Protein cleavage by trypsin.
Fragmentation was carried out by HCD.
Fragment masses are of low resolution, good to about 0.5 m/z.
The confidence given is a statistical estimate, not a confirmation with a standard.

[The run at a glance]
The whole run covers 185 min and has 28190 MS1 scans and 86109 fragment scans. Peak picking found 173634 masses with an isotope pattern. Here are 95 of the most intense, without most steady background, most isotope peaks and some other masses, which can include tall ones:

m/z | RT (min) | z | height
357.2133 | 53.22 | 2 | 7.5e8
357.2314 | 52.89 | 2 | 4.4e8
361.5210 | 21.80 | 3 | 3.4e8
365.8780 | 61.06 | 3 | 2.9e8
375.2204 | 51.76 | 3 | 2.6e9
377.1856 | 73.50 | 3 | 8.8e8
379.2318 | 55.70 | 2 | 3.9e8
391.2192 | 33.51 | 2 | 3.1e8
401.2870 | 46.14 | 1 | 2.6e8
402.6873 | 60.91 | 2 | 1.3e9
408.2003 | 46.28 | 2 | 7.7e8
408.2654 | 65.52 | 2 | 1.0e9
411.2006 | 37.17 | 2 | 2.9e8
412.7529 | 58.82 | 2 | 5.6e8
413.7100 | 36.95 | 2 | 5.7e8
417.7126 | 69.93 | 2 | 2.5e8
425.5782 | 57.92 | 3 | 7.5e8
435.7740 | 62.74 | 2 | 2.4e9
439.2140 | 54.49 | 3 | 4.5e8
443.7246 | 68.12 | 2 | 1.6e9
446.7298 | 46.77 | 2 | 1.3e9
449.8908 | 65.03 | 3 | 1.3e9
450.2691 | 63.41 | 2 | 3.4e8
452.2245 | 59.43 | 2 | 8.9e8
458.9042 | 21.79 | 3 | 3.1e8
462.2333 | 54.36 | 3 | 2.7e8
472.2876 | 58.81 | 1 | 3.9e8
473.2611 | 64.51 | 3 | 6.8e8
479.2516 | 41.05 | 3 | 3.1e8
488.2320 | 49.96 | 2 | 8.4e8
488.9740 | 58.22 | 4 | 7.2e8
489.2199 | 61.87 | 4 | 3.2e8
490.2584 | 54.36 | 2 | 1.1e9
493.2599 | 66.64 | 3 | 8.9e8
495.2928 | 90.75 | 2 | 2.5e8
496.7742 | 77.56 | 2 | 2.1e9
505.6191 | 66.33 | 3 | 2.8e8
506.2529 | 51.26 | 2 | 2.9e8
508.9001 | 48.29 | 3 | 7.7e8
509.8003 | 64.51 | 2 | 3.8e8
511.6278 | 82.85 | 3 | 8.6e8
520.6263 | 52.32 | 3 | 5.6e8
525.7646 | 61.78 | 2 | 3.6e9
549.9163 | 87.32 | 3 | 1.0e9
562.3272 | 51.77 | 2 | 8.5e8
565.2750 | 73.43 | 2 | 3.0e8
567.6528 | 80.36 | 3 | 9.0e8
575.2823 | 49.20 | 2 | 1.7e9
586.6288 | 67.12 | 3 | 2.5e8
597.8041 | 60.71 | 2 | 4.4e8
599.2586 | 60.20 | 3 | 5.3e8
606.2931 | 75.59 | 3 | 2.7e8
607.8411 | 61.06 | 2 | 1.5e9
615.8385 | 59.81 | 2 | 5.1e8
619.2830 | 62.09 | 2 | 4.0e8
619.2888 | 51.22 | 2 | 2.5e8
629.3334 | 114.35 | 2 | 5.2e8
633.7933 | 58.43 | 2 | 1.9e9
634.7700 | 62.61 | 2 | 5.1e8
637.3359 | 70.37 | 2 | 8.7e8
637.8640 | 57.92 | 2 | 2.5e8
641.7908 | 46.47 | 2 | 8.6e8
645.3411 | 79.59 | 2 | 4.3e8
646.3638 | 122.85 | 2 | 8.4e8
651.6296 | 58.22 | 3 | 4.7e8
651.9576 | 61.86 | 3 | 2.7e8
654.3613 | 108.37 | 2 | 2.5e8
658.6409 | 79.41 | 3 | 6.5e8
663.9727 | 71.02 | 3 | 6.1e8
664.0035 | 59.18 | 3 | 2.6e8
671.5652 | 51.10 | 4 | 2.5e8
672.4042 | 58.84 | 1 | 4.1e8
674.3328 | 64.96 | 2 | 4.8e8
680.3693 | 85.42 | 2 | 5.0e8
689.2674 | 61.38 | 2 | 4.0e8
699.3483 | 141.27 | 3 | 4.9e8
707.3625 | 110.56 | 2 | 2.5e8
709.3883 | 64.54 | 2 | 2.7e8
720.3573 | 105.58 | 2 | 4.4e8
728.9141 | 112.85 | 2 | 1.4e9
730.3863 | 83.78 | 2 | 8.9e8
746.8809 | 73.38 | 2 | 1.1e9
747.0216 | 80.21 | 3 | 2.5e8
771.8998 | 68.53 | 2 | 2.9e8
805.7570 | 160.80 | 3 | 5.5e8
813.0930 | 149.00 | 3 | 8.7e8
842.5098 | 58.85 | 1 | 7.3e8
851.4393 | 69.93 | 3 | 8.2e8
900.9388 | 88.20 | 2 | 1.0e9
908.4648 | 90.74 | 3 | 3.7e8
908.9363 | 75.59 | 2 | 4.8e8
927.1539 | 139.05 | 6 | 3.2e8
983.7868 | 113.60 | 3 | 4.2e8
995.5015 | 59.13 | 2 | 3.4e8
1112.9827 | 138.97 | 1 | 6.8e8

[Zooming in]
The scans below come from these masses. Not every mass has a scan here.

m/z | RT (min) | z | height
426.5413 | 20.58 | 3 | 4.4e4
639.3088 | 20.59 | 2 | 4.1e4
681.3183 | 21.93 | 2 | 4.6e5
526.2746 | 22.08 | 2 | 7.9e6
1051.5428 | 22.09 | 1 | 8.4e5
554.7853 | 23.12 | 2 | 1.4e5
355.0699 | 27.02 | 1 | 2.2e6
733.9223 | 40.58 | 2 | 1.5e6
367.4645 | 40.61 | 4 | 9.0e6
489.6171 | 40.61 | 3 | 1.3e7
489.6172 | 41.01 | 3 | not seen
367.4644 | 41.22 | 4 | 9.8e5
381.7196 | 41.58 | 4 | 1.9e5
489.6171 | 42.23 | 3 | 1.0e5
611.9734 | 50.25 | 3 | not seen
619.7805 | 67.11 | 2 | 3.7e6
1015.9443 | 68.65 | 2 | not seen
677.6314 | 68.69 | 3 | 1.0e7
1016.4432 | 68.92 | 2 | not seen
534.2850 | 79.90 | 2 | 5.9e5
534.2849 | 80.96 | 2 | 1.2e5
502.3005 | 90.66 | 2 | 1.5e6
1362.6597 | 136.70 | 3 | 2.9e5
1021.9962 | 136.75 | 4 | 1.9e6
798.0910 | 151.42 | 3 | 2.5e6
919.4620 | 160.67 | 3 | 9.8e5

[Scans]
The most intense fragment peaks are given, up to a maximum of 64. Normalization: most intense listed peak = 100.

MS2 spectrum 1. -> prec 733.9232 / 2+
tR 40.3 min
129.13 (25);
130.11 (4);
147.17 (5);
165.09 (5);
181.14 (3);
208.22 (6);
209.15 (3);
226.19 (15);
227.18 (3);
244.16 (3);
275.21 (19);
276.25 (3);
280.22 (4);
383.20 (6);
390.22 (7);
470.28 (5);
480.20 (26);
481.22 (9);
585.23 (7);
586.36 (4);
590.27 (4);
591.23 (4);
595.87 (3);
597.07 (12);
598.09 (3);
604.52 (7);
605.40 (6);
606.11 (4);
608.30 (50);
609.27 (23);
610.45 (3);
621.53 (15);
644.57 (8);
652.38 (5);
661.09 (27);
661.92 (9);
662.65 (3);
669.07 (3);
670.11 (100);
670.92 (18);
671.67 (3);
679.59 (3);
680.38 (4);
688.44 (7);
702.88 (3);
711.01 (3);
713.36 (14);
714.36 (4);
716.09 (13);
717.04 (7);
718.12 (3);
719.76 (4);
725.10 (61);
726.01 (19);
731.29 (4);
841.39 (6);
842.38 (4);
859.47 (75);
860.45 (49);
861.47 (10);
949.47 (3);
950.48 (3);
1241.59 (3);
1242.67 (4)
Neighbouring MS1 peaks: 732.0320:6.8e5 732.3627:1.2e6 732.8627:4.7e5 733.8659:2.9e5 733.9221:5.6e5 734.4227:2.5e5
Fragment annotation: 147.17 = y1 +K | 275.21 = y2 +K | 390.22 = y3 +D | 859.47 = y7 | 1241.59 = y11 | 621.53 = y11 2+ | 670.11 = y12 2+ +P | 226.19 = b2 +KP | 608.30 = b6 | 949.47 = b9 +PPF | 597.07 = b11 2+ +KD | 129.13 = y1-H2O | 841.39 = y7-H2O | 208.22 = b2-H2O | 590.27 = b6-H2O | 688.44 = b7-NH3 | 661.09 = b12 2+ or y12-H2O 2+ | 725.10 = p-H2O 2+ | 609.27 = b6 M+1 | 860.45 = y7 M+1
Top candidate: KPPGLDPPFKDKK - 99%

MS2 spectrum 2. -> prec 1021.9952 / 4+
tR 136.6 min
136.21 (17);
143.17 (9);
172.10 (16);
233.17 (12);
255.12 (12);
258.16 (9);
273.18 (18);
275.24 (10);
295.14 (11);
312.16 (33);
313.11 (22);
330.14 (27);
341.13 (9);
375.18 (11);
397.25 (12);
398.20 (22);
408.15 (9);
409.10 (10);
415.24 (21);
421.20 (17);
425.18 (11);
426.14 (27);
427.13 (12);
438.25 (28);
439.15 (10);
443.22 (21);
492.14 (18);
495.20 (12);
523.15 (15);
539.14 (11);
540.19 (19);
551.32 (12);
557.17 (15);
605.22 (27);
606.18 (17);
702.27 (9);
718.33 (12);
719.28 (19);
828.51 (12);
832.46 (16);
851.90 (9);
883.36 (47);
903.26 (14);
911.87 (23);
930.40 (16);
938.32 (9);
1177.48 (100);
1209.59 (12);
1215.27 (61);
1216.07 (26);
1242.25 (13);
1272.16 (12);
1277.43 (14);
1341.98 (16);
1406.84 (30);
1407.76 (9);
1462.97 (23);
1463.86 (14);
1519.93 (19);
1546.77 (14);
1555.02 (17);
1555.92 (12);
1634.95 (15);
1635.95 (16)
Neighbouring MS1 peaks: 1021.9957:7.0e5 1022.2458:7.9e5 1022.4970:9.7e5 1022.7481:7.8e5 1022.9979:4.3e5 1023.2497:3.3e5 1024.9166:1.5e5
Fragment annotation: 275.24 = y2 +QK | 438.25 = y3 +Y | 551.32 = y4 +I | 832.46 = y13 2+ | 1277.43 = y21 2+ | 851.90 = y21 3+ | 1462.97 = y24 2+ +IEE | 1555.02 = y26 2+ +AL | 1634.95 = y27 2+ +C[Carbamidomethyl] | 1215.27 = y30 3+ +NPY | 172.10 = b2 +NG | 273.18 = b3 +T | 330.14 = b4 +G | 443.22 = b5 +I | 557.17 = b6 +N | 258.16 = y2-NH3 | 421.20 = y3-NH3 | 255.12 = b3-H2O | 312.16 = b4-H2O | 425.18 = b5-H2O | 426.14 = b5-NH3 | 540.19 = b6-NH3 | 415.24 = a5 | 702.27 = y11 2+ or b13 2+ | 1341.98 = y22 2+ or b24 2+ | 136.21 = imm. Y | 439.15 = y3 M+1
Top candidate: NGTGINPYC[Carbamidomethyl]ALIEEAYGLDKIEFLQSHENQEIYQK - 99%

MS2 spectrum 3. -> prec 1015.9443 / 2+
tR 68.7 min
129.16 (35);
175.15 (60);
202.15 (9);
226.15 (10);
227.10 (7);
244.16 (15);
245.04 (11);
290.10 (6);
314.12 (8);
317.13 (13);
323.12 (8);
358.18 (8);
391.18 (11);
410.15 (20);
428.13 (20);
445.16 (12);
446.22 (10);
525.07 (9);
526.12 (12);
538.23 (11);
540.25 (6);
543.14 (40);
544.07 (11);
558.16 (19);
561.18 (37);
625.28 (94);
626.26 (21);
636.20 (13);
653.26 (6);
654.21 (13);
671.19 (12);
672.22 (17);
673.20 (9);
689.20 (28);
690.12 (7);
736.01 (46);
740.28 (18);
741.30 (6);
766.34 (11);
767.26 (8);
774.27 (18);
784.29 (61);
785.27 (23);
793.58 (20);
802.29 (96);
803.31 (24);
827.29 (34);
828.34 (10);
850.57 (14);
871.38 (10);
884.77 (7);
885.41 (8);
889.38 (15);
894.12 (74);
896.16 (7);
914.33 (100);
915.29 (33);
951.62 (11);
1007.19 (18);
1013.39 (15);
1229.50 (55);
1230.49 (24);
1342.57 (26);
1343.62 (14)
Fragment annotation: 175.15 = y1 +R | 290.10 = y2 +D | 391.18 = y3 +T | 538.23 = y4 +F | 625.28 = y5 +S | 740.28 = y6 +D | 827.29 = y7 +S | 914.33 = y8 +S | 1013.39 = y9 +V | 1229.50 = y11 +SE | 1342.57 = y12 +I | 736.01 = y13 2+ +K | 793.58 = y14 2+ +D | 850.57 = y15 2+ +N | 894.12 = y16 2+ +S | 951.62 = y17 2+ +D | 245.04 = b2 +ED | 561.18 = b5 +SND | 689.20 = b6 +K | 802.29 = b7 +I | 889.38 = b8 +S | 884.77 = y16-H2O 2+ | 314.12 = b3-H2O | 428.13 = b4-H2O | 543.14 = b5-H2O | 671.19 = b6-H2O | 672.22 = b6-NH3 | 784.29 = b7-H2O | 871.38 = b8-H2O | 774.27 = a7 | 1007.19 = p-H2O 2+ | 626.26 = y5 M+1 | 673.20 = b6-NH3 M+1 | 690.12 = b6 M+1 | 741.30 = y6 M+1 | 803.31 = b7 M+1 | 828.34 = y7 M+1 | 915.29 = y8 M+1 | 1230.49 = y11 M+1 | 1343.62 = y12 M+1
Top candidate: EDSNDKISEVSSDSFTDR - 99%

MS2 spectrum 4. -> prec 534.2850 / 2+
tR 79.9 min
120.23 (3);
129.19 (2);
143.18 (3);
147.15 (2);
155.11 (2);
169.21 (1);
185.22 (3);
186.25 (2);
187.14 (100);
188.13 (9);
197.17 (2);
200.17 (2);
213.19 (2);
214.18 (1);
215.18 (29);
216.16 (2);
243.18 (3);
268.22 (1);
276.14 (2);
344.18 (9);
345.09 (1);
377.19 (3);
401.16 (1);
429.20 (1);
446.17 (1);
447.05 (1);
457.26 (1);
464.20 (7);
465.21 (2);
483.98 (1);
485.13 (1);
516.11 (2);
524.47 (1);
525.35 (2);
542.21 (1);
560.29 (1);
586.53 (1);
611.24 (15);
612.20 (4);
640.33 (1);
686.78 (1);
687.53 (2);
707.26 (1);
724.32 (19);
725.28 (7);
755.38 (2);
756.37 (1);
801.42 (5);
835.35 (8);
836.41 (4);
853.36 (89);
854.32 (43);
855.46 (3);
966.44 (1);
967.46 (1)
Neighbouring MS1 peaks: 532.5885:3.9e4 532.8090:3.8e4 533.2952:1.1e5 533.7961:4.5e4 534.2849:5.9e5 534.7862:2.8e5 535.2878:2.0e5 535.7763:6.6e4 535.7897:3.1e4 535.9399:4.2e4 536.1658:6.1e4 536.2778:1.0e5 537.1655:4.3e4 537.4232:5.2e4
Fragment annotation: 377.19 = y3 +TEK | 464.20 = y4 +S | 611.24 = y5 +F | 724.32 = y6 +L | 853.36 = y7 +E | 215.18 = b2 +TI | 344.18 = b3 +E | 835.35 = y7-H2O | 187.14 = a2 | 120.23 = imm. F | 465.21 = y4 M+1 | 612.20 = y5 M+1 | 725.28 = y6 M+1 | 854.32 = y7 M+1
Top candidate: TIELFSTEK - 99%

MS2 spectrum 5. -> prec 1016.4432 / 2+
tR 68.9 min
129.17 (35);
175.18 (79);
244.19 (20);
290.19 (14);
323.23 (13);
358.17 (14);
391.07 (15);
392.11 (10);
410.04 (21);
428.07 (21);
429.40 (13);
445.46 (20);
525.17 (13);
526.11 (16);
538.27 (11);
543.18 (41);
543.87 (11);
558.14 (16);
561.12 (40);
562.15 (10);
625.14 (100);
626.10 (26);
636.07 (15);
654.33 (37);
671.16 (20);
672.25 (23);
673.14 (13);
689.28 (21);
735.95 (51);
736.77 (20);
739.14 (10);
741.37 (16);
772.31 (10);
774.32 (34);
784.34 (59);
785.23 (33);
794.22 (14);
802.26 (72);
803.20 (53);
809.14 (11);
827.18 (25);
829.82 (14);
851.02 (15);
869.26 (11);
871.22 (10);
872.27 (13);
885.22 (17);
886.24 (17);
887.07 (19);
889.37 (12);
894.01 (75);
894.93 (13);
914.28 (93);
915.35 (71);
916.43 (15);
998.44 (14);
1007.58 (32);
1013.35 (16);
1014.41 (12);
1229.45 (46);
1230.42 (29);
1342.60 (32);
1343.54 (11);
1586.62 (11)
Fragment annotation: 175.18 = y1 +R | 290.19 = y2 +D | 391.07 = y3 +T | 538.27 = y4 +F | 625.14 = y5 +S | 827.18 = y7 +SD | 914.28 = y8 +S | 1013.35 = y9 +V | 1229.45 = y11 +SE | 1342.60 = y12 +I | 735.95 = y13 2+ +K | 894.01 = y16 2+ +SND | 561.12 = b5 | 689.28 = b6 +K | 802.26 = b7 +I | 889.37 = b8 +S | 428.07 = b4-H2O | 543.18 = b5-H2O | 671.16 = b6-H2O | 672.25 = b6-NH3 | 784.34 = b7-H2O | 871.22 = b8-H2O | 872.27 = b8-NH3 | 774.32 = a7 | 562.15 = b5 M+1 | 626.10 = y5 M+1 | 673.14 = b6-NH3 M+1 | 785.23 = b7-H2O M+1 | 1014.41 = y9 M+1 | 1230.42 = y11 M+1 | 1343.54 = y12 M+1
Top candidate: EDSNDKISEVSSDSFTDR isolated at M+1 - 99%

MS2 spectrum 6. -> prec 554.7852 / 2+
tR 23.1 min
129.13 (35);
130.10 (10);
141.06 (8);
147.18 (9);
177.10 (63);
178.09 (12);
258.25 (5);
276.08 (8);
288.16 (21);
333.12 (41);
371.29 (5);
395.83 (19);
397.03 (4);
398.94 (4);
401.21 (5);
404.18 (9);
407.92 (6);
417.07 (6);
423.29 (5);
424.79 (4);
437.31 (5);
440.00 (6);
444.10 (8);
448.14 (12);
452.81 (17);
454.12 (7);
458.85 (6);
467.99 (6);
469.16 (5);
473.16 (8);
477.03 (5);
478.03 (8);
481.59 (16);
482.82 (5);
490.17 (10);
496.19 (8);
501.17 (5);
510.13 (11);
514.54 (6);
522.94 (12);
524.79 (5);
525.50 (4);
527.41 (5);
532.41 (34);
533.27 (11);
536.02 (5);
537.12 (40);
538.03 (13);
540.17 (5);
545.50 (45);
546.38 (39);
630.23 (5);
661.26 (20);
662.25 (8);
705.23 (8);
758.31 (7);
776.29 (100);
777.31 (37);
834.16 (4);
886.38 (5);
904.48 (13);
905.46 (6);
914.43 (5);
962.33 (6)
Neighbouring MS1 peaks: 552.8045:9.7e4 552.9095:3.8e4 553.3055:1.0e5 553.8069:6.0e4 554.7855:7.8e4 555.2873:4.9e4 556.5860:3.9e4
Fragment annotation: 147.18 = y1 +K | 276.08 = y2 +E | 404.18 = y3 +K | 533.27 = y4 +E | 661.26 = y6 +GA | 776.29 = y7 +D | 904.48 = y8 +K | 452.81 = y8 2+ | 333.12 = b2 +[Carbamidomethyl]-FK | 448.14 = b3 +D | 705.23 = b6 +GAE | 962.33 = b8 +KE | 481.59 = b8 2+ | 129.13 = y1-H2O | 758.31 = y7-H2O | 886.38 = y8-H2O | 177.10 = a1 | 545.50 = p-H2O 2+ | 662.25 = y6 M+1 | 777.31 = y7 M+1 | 905.46 = y8 M+1
Top candidate: [Carbamidomethyl]-FKDGAEKEK - 85%

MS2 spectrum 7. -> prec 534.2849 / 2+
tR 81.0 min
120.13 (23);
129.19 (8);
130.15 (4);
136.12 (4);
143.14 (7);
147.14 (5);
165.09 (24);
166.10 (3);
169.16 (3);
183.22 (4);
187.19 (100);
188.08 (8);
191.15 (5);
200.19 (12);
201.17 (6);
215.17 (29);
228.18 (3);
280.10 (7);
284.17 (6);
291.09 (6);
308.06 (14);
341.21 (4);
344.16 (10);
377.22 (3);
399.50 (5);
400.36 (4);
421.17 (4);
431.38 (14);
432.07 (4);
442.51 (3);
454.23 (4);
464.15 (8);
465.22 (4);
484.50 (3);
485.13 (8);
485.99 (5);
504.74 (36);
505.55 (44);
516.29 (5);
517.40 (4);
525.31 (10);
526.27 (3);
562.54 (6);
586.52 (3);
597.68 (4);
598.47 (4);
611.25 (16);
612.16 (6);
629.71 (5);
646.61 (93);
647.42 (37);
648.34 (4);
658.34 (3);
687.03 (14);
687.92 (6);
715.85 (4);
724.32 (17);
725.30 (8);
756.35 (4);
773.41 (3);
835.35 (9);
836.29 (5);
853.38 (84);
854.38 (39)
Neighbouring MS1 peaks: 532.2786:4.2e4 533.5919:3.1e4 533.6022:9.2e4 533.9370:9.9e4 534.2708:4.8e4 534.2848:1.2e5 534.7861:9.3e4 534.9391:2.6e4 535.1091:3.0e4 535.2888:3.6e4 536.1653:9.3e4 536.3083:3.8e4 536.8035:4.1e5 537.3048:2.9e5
Same precursor as scan 4. Recurring here: scan 4's b2, b3, y3, y4, y5, y6 and y7.
Fragment annotation: 147.14 = y1 +K | 377.22 = y3 +TE | 464.15 = y4 +S | 611.25 = y5 +F | 724.32 = y6 +L | 853.38 = y7 +E | 215.17 = b2 +TI | 344.16 = b3 +E | 835.35 = y7-H2O | 187.19 = a2 | 525.31 = p-H2O 2+ | 120.13 = imm. F | 465.22 = y4 M+1 | 612.16 = y5 M+1 | 725.30 = y6 M+1 | 854.38 = y7 M+1
Top candidate: TIELFSTEK - 99%

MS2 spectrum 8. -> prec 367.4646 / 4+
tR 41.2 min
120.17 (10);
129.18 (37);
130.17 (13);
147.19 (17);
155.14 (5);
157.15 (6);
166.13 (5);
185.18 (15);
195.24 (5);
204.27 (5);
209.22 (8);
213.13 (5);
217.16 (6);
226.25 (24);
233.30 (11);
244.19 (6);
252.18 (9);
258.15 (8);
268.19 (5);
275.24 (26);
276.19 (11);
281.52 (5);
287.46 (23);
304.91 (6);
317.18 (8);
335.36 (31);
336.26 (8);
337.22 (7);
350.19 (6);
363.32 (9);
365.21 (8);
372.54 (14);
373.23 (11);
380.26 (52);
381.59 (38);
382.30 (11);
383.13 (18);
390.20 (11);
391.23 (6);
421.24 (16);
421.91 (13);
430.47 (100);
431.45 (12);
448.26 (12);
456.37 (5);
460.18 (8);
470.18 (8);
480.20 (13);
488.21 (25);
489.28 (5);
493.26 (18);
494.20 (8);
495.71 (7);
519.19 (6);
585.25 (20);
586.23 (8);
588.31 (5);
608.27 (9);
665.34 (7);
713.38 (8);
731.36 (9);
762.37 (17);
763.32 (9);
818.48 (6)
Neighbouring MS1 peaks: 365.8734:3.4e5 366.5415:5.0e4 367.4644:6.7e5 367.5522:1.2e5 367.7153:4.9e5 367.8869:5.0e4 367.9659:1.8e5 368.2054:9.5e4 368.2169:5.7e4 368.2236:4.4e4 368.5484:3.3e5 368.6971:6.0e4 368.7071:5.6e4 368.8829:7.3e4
Same neutral mass as scan 1, at another charge. Recurring here: scan 1's b2, b6, y1, y2 and y3.
Fragment annotation: 147.19 = y1 +K | 275.24 = y2 +K | 390.20 = y3 +D | 665.34 = y5 +FK | 762.37 = y6 +P | 381.59 = y6 2+ | 430.47 = y7 2+ +P | 287.46 = y7 3+ | 488.21 = y8 2+ +D | 226.25 = b2 +KP | 380.26 = b4 +PG | 493.26 = b5 +L | 608.27 = b6 +D | 304.91 = b6 2+ | 129.18 = y1-H2O | 209.22 = b2-NH3 | 120.17 = imm. F | 763.32 = y6 M+1
Top candidate: KPPGLDPPFKDKK - 99%

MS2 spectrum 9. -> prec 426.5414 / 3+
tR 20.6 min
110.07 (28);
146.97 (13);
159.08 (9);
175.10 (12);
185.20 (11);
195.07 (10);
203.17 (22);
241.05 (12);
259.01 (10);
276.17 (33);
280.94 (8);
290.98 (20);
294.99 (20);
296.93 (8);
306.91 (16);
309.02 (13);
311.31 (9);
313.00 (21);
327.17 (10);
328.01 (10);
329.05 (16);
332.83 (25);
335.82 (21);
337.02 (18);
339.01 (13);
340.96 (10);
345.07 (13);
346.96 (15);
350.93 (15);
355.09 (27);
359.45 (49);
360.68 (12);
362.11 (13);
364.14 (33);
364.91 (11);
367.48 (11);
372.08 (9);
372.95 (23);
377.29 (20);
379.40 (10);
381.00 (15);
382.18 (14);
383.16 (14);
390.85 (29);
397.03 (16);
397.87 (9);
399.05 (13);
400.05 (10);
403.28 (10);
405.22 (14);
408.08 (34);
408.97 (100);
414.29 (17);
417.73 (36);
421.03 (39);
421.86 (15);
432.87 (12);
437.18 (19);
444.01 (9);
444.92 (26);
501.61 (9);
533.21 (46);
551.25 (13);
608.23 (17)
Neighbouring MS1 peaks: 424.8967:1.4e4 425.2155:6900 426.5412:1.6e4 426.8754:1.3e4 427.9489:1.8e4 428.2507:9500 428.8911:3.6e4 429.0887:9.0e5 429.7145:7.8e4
Fragment annotation: 175.10 = y1 +R | 276.17 = y2 +T | 405.22 = y3 +E | 533.21 = y4 +Q | 335.82 = y5 2+ +H | 364.14 = y6 2+ +G | 432.87 = y7 2+ +H | 414.29 = b3 +RQE | 551.25 = b4 +H | 608.23 = b5 +G | 437.18 = b7 2+ +HQ | 110.07 = imm. H
Top candidate: RQEHGHQETR - 99%

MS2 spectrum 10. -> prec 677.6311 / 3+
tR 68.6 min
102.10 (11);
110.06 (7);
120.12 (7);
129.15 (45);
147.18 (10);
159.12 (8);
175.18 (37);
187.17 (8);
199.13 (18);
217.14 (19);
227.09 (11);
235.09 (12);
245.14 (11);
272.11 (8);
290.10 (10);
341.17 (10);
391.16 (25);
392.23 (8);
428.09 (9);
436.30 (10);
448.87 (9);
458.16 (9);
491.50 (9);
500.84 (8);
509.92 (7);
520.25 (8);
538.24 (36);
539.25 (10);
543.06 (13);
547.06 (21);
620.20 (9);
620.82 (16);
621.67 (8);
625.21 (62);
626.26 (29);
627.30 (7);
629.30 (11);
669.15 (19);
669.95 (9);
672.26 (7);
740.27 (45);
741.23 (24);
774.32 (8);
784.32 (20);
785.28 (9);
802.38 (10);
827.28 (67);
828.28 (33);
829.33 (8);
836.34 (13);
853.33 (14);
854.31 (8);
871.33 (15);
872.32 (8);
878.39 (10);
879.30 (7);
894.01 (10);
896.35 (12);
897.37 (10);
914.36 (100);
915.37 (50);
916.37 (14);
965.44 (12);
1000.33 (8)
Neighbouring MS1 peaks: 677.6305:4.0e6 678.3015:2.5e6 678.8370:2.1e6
Same neutral mass as scan 3, in a different charge state and at about the same time. Shared peaks include that scan's y2, y3, y4, y5, y6, y7, y8 and y16 2+.
Fragment annotation: 175.18 = y1 +R | 290.10 = y2 +D | 391.16 = y3 +T | 538.24 = y4 +F | 625.21 = y5 +S | 740.27 = y6 +D | 827.28 = y7 +S | 914.36 = y8 +S | 894.01 = y16 2+ | 245.14 = b2 +ED | 802.38 = b7 | 509.92 = b9 2+ +SE | 272.11 = y2-H2O | 520.25 = y4-H2O | 896.35 = y8-H2O | 227.09 = b2-H2O | 428.09 = b4-H2O | 543.06 = b5-H2O | 1000.33 = b9-H2O | 500.84 = b9-H2O 2+ | 102.10 = a1 | 217.14 = a2 | 774.32 = a7 | 784.32 = b7-H2O or y14-H2O 2+ | 871.33 = b16 2+ or b8-H2O | 120.12 = imm. F | 392.23 = y3 M+1 | 539.25 = y4 M+1 | 626.26 = y5 M+1 | 741.23 = y6 M+1 | 828.28 = y7 M+1 | 915.37 = y8 M+1
Top candidate: EDSNDKISEVSSDSFTDR - 99%

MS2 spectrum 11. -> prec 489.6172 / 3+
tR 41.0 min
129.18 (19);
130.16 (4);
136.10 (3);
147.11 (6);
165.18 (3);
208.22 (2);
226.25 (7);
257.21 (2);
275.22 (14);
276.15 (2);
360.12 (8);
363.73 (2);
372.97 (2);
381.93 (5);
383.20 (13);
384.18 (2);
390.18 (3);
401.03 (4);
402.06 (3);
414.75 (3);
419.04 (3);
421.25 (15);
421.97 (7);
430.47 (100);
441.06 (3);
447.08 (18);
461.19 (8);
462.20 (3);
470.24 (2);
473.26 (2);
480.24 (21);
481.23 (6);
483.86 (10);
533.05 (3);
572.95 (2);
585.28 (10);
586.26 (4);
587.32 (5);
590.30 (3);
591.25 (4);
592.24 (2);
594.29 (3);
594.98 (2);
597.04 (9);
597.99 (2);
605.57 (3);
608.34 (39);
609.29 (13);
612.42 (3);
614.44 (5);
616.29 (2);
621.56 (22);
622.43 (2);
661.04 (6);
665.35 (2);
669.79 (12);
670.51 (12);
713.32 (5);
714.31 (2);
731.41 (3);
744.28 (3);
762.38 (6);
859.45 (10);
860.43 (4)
The same neutral mass as scan 8, in a different charge state and at about the same time. Recurring here: scan 8's b2, b6, y1, y2, y3, y5, y6 and y7 2+.
Fragment annotation: 147.11 = y1 +K | 275.22 = y2 +K | 390.18 = y3 +D | 665.35 = y5 +FK | 762.38 = y6 +P | 859.45 = y7 +P | 430.47 = y7 2+ | 572.95 = y10 2+ +GLD | 621.56 = y11 2+ +P | 669.79 = y12 2+ +P | 447.08 = y12 3+ | 226.25 = b2 +KP | 608.34 = b6 | 360.12 = b10 3+ | 597.04 = b11 2+ +D | 257.21 = y2-H2O | 421.25 = y7-H2O 2+ | 590.30 = b6-H2O | 129.18 = y1-H2O or y2-H2O 2+ | 483.86 = p-H2O 3+ | 609.29 = b6 M+1 | 860.43 = y7 M+1
Top candidate: KPPGLDPPFKDKK - 99%

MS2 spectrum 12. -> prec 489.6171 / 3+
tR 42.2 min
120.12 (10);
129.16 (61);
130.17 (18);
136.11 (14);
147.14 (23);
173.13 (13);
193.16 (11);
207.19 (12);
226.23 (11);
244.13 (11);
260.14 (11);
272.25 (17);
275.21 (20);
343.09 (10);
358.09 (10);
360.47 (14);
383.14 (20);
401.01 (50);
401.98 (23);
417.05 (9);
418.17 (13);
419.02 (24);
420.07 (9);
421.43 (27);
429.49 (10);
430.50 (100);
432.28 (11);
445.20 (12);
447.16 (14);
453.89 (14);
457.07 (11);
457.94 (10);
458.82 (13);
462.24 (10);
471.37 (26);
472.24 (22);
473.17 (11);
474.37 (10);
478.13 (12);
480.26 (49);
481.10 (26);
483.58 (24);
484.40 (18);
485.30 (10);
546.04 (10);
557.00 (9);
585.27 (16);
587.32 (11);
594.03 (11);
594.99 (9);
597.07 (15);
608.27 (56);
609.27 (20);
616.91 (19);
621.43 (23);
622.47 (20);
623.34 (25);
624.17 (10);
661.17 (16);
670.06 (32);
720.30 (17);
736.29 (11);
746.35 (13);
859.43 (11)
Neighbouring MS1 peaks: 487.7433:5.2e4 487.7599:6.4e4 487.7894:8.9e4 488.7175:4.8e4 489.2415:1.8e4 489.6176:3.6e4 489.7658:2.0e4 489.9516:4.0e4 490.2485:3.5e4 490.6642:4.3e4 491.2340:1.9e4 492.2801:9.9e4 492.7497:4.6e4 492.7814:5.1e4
Same neutral mass as scan 8, in a different charge state. Recurring here: scan 8's b2, b6, y1, y2 and y7 2+.
Fragment annotation: 147.14 = y1 +K | 275.21 = y2 +K | 859.43 = y7 | 430.50 = y7 2+ | 621.43 = y11 2+ | 670.06 = y12 2+ +P | 226.23 = b2 +KP | 608.27 = b6 | 597.07 = b11 2+ | 129.16 = y1-H2O | 120.12 = imm. F | 609.27 = b6 M+1
Top candidate: KPPGLDPPFKDKK - 99%

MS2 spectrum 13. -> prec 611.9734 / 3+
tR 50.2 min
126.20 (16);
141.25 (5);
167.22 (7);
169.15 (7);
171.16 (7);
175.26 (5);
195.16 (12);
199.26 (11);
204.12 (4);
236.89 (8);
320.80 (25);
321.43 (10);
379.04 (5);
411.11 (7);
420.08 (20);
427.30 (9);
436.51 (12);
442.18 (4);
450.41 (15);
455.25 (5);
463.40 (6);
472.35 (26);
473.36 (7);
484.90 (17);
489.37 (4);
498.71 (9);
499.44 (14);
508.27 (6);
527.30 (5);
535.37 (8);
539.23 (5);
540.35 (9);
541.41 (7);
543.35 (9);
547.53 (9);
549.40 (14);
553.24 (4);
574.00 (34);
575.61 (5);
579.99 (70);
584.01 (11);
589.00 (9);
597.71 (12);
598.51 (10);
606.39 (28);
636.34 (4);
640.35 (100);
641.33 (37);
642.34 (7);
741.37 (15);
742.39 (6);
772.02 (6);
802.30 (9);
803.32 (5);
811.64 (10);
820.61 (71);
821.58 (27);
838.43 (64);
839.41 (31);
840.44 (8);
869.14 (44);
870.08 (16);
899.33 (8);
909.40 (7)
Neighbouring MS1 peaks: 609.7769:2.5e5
Fragment annotation: 472.35 = y4 | 543.35 = y5 +A | 640.35 = y6 +P | 320.80 = y6 2+ | 741.37 = y7 +T | 838.43 = y8 +P | 420.08 = y8 2+ | 909.40 = y9 +A | 535.37 = y10 2+ +C[Carbamidomethyl] | 772.02 = y14 2+ | 820.61 = y15 2+ +P | 869.14 = y16 2+ +P | 579.99 = y16 3+ | 195.16 = b2 +PP | 379.04 = b4 +PS | 508.27 = b5 +E | 636.34 = b6 +K | 463.40 = b8 2+ +EC[Carbamidomethyl] | 498.71 = b9 2+ +A | 597.71 = b11 2+ +PT | 589.00 = b11-H2O 2+ | 547.53 = b10 2+ or y15 3+ | 473.36 = y4 M+1 | 641.33 = y6 M+1 | 742.39 = y7 M+1 | 839.41 = y8 M+1
Top candidate: PPPSEKEC[Carbamidomethyl]APTPAPVTR - 90%

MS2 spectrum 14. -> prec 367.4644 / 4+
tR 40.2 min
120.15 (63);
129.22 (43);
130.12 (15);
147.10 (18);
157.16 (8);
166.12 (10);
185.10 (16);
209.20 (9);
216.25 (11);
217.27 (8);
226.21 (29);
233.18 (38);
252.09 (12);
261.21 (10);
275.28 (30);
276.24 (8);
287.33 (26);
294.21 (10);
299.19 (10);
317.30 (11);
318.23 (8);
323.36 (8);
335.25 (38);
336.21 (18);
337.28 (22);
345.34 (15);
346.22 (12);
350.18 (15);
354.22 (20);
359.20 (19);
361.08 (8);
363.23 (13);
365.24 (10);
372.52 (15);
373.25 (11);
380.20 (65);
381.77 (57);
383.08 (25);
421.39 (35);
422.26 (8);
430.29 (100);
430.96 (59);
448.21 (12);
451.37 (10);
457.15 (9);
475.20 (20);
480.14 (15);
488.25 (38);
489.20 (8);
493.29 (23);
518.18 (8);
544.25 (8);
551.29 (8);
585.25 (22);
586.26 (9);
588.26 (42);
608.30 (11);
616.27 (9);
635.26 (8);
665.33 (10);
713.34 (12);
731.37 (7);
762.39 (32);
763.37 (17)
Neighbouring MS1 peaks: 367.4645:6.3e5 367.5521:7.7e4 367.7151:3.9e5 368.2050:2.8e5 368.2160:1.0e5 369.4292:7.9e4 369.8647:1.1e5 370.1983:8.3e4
The same precursor as scan 8. Recurring here: scan 8's b6, y1, y2, y5, y6, y6 2+, y7 2+ and y8 2+.
Fragment annotation: 147.10 = y1 +K | 275.28 = y2 +K | 518.18 = y4 +KD | 665.33 = y5 +F | 762.39 = y6 +P | 381.77 = y6 2+ | 430.29 = y7 2+ +P | 488.25 = y8 2+ +D | 544.25 = y9 2+ +L | 226.21 = b2 +KP | 323.36 = b3 +P | 380.20 = b4 +G | 493.29 = b5 +L | 608.30 = b6 +D | 475.20 = b9 2+ or b5-H2O | 120.15 = imm. F | 763.37 = y6 M+1
Top candidate: KPPGLDPPFKDKK - 99%

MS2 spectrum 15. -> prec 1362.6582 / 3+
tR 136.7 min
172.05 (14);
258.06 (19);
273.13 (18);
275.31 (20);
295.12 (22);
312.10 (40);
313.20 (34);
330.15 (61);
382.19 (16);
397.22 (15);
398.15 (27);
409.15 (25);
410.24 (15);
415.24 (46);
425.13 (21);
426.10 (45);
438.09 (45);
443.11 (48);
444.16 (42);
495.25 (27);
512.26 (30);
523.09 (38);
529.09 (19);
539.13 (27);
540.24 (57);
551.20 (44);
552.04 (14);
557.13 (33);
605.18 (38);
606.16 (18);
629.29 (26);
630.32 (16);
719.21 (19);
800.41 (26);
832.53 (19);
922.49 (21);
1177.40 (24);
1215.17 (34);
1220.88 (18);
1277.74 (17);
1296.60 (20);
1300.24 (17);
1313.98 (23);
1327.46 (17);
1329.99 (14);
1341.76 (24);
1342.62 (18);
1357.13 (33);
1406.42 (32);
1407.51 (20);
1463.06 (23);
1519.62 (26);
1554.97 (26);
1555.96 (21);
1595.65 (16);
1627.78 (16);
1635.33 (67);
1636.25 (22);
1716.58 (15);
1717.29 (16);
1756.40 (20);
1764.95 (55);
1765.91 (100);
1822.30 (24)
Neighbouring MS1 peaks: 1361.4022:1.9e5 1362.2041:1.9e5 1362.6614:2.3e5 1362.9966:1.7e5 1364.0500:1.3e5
Fragment annotation: 438.09 = y3 +YQK | 551.20 = y4 +I | 922.49 = y7 +NQE | 832.53 = y13 2+ | 1406.42 = y23 2+ | 1463.06 = y24 2+ +I | 1519.62 = y25 2+ +L | 1554.97 = y26 2+ +A | 1716.58 = y28 2+ +YC[Carbamidomethyl] | 1764.95 = y29 2+ +P | 1822.30 = y30 2+ +N | 1215.17 = y30 3+ | 172.05 = b2 +NG | 273.13 = b3 +T | 330.15 = b4 +G | 443.11 = b5 +I | 557.13 = b6 +N | 409.15 = b8 2+ +PY | 258.06 = y2-NH3 | 312.10 = b4-H2O | 425.13 = b5-H2O | 426.10 = b5-NH3 | 539.13 = b6-H2O | 1341.76 = b24 2+ or y22 2+ | 552.04 = y4 M+1
Top candidate: NGTGINPYC[Carbamidomethyl]ALIEEAYGLDKIEFLQSHENQEIYQK isolated at M+1 - 70%; NGTGINPYC[Carbamidomethyl]ALIEEAYGLDKIEFLQ[Deamidated]SHENQEIYQK - 15%

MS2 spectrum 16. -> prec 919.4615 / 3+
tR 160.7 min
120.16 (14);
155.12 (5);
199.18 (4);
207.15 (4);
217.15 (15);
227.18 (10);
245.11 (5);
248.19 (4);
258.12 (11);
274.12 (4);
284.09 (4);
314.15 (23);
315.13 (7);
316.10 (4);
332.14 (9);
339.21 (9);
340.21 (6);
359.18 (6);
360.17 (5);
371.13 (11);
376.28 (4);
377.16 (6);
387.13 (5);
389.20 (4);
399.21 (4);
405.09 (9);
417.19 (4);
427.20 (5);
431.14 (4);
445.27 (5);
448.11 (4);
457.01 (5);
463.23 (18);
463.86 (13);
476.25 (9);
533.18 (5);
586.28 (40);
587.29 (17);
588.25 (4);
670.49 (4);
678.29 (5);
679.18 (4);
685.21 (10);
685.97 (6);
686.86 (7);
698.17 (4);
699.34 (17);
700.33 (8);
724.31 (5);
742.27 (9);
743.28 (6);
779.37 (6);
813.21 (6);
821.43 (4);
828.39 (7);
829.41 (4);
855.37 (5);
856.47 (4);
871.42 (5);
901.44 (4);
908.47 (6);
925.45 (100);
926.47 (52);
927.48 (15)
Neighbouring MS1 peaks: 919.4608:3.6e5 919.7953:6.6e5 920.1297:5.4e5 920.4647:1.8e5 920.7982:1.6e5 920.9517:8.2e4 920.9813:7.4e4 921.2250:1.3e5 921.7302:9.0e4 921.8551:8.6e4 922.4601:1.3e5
Fragment annotation: 248.19 = y2 +TK | 376.28 = y3 +Q | 245.11 = y4 2+ +L | 586.28 = y5 +P | 699.34 = y6 +L | 828.39 = y7 +E | 925.45 = y8 +P | 463.23 = y8 2+ | 258.12 = b3 +ADA | 405.09 = b4 +F | 476.25 = b5 +A | 533.18 = b6 +G | 908.47 = y8-NH3 | 387.13 = b4-H2O | 685.21 = b14-H2O 2+ or y12 2+ | 587.29 = y5 M+1 | 700.33 = y6 M+1 | 829.41 = y7 M+1 | 926.47 = y8 M+1
Top candidate: ADAFAGPEDDLDLGPFSLPELPLQTK - 90%

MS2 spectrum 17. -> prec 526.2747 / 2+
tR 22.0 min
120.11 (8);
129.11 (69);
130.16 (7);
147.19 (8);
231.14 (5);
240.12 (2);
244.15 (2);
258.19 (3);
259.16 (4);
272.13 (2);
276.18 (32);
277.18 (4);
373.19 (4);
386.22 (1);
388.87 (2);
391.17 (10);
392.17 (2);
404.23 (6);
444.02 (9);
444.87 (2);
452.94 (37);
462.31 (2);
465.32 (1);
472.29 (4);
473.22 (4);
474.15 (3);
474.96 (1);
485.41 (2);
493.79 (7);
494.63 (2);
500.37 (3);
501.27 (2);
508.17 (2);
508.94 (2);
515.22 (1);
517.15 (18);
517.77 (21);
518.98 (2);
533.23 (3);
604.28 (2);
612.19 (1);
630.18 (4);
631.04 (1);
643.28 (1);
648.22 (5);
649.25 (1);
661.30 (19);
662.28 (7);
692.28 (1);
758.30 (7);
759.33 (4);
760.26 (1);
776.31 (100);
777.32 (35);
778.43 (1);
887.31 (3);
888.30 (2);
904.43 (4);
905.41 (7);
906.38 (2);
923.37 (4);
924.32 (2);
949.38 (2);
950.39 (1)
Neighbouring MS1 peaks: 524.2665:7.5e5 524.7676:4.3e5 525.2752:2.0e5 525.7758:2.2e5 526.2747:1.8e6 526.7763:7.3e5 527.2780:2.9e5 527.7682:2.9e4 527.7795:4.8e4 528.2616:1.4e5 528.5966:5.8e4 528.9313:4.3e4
Relative to scan 6, this peptide measures about 57.02 Da lighter. Shared peaks include scan 6's y1, y3, y4, y6, y7, y8 and y8 2+. Shifted by that mass: that scan's b3 to 391.17, b6 to 648.22, b8 to 905.41.
Fragment annotation: 147.19 = y1 +K | 404.23 = y3 +KE | 533.23 = y4 +E | 604.28 = y5 +A | 661.30 = y6 +G | 776.31 = y7 +D | 904.43 = y8 +K | 452.94 = y8 2+ | 391.17 = b3 +FKD | 648.22 = b6 +GAE | 905.41 = b8 +KE | 129.11 = y1-H2O | 373.19 = b3-H2O | 630.18 = b6-H2O | 276.18 = b2 or y2 | 517.15 = p-H2O 2+ | 392.17 = b3 M+1 | 631.04 = b6-H2O M+1 | 649.25 = b6 M+1 | 662.28 = y6 M+1 | 777.32 = y7 M+1 | 906.38 = b8 M+1
Top candidate: FKDGAEKEK - 99%

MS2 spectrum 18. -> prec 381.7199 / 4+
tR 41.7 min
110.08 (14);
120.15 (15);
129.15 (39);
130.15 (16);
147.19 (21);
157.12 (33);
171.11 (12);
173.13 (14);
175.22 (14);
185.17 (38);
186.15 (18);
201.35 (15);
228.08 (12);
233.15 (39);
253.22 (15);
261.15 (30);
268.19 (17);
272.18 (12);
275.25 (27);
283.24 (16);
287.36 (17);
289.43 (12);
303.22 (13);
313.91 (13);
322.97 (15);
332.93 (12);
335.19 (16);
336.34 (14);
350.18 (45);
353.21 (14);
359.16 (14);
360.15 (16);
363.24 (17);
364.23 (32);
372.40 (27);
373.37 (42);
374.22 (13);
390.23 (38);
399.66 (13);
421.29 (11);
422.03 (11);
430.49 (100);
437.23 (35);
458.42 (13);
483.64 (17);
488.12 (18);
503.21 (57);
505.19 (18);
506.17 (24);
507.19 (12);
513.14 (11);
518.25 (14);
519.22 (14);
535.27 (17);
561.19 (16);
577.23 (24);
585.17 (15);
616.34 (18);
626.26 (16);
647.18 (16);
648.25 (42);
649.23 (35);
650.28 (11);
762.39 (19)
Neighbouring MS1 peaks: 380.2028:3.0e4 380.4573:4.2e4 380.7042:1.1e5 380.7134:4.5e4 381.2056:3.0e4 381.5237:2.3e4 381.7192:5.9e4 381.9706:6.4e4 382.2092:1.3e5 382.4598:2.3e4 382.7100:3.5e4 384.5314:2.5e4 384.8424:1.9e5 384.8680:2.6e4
Fragment annotation: 147.19 = y1 +K | 275.25 = y2 +K | 390.23 = y3 +D | 518.25 = y4 +K | 283.24 = b2 +[Carbamidomethyl]-KP | 437.23 = b4 +PG | 129.15 = y1-H2O | 363.24 = b3-NH3 or y9 3+ | 430.49 = y7 2+ or b8 2+ | 762.39 = b7 or y6 | 120.15 = imm. F
Top candidate: [Carbamidomethyl]-KPPGLDPPFKDKK - 40%; K[Carbamidomethyl]PPGLDPPFKDKK - 35%

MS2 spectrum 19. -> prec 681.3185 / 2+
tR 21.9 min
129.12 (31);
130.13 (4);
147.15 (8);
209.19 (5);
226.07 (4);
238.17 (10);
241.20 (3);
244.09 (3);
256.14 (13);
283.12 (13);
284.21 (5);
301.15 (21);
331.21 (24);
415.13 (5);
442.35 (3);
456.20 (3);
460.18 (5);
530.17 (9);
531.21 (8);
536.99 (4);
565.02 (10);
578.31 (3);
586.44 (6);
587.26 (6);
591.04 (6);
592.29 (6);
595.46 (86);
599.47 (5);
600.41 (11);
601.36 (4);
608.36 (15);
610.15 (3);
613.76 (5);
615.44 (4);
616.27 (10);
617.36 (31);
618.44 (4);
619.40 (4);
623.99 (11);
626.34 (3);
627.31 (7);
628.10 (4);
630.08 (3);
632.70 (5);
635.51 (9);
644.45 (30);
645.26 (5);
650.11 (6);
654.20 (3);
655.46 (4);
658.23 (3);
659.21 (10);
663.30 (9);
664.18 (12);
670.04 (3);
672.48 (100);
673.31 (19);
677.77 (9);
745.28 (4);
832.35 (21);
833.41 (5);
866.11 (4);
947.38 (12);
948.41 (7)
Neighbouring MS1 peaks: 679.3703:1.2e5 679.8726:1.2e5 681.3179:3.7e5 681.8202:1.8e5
Fragment annotation: 147.15 = y1 +K | 331.21 = y3 +PS | 460.18 = y4 +E | 616.27 = y5 +R | 745.28 = y6 +E | 832.35 = y7 +S | 947.38 = y8 +D | 595.46 = y10 2+ +KN | 301.15 = b2 +[Carbamidomethyl]-DK | 415.13 = b3 +N | 530.17 = b4 +D | 617.36 = b5 +S | 565.02 = b9 2+ | 608.36 = b10 2+ +S | 129.12 = y1-H2O | 283.12 = b2-H2O | 672.48 = p-H2O 2+ | 618.44 = b5 M+1 | 833.41 = y7 M+1 | 948.41 = y8 M+1
Top candidate: [Carbamidomethyl]-DKNDSEREPSK - 35%; DK[Carbamidomethyl]NDSEREPSK - 35%

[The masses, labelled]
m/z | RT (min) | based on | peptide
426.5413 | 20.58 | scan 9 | RQEHGHQETR
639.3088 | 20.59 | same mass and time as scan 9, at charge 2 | RQEHGHQETR
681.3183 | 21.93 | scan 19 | [Carbamidomethyl]-DKNDSEREPSK (only a guess)
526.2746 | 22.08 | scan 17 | FKDGAEKEK
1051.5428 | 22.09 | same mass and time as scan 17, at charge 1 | FKDGAEKEK
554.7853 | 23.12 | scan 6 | [Carbamidomethyl]-FKDGAEKEK
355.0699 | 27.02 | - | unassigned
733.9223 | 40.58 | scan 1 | KPPGLDPPFKDKK
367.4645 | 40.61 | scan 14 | KPPGLDPPFKDKK
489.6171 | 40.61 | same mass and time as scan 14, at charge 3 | KPPGLDPPFKDKK
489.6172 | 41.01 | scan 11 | KPPGLDPPFKDKK
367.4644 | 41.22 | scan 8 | KPPGLDPPFKDKK
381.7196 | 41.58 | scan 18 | [Carbamidomethyl]-KPPGLDPPFKDKK (only a guess)
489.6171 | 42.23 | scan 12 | KPPGLDPPFKDKK
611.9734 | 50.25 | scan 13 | PPPSEKEC[Carbamidomethyl]APTPAPVTR
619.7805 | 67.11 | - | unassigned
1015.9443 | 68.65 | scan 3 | EDSNDKISEVSSDSFTDR
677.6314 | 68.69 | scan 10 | EDSNDKISEVSSDSFTDR
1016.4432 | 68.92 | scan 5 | EDSNDKISEVSSDSFTDR isolated at M+1
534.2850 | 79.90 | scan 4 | TIELFSTEK
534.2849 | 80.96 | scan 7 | TIELFSTEK
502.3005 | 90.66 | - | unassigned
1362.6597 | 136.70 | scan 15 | NGTGINPYC[Carbamidomethyl]ALIEEAYGLDKIEFLQSHENQEIYQK isolated at M+1 (uncertain)
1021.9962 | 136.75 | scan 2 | NGTGINPYC[Carbamidomethyl]ALIEEAYGLDKIEFLQSHENQEIYQK
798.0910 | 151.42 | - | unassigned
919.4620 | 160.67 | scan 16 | ADAFAGPEDDLDLGPFSLPELPLQTK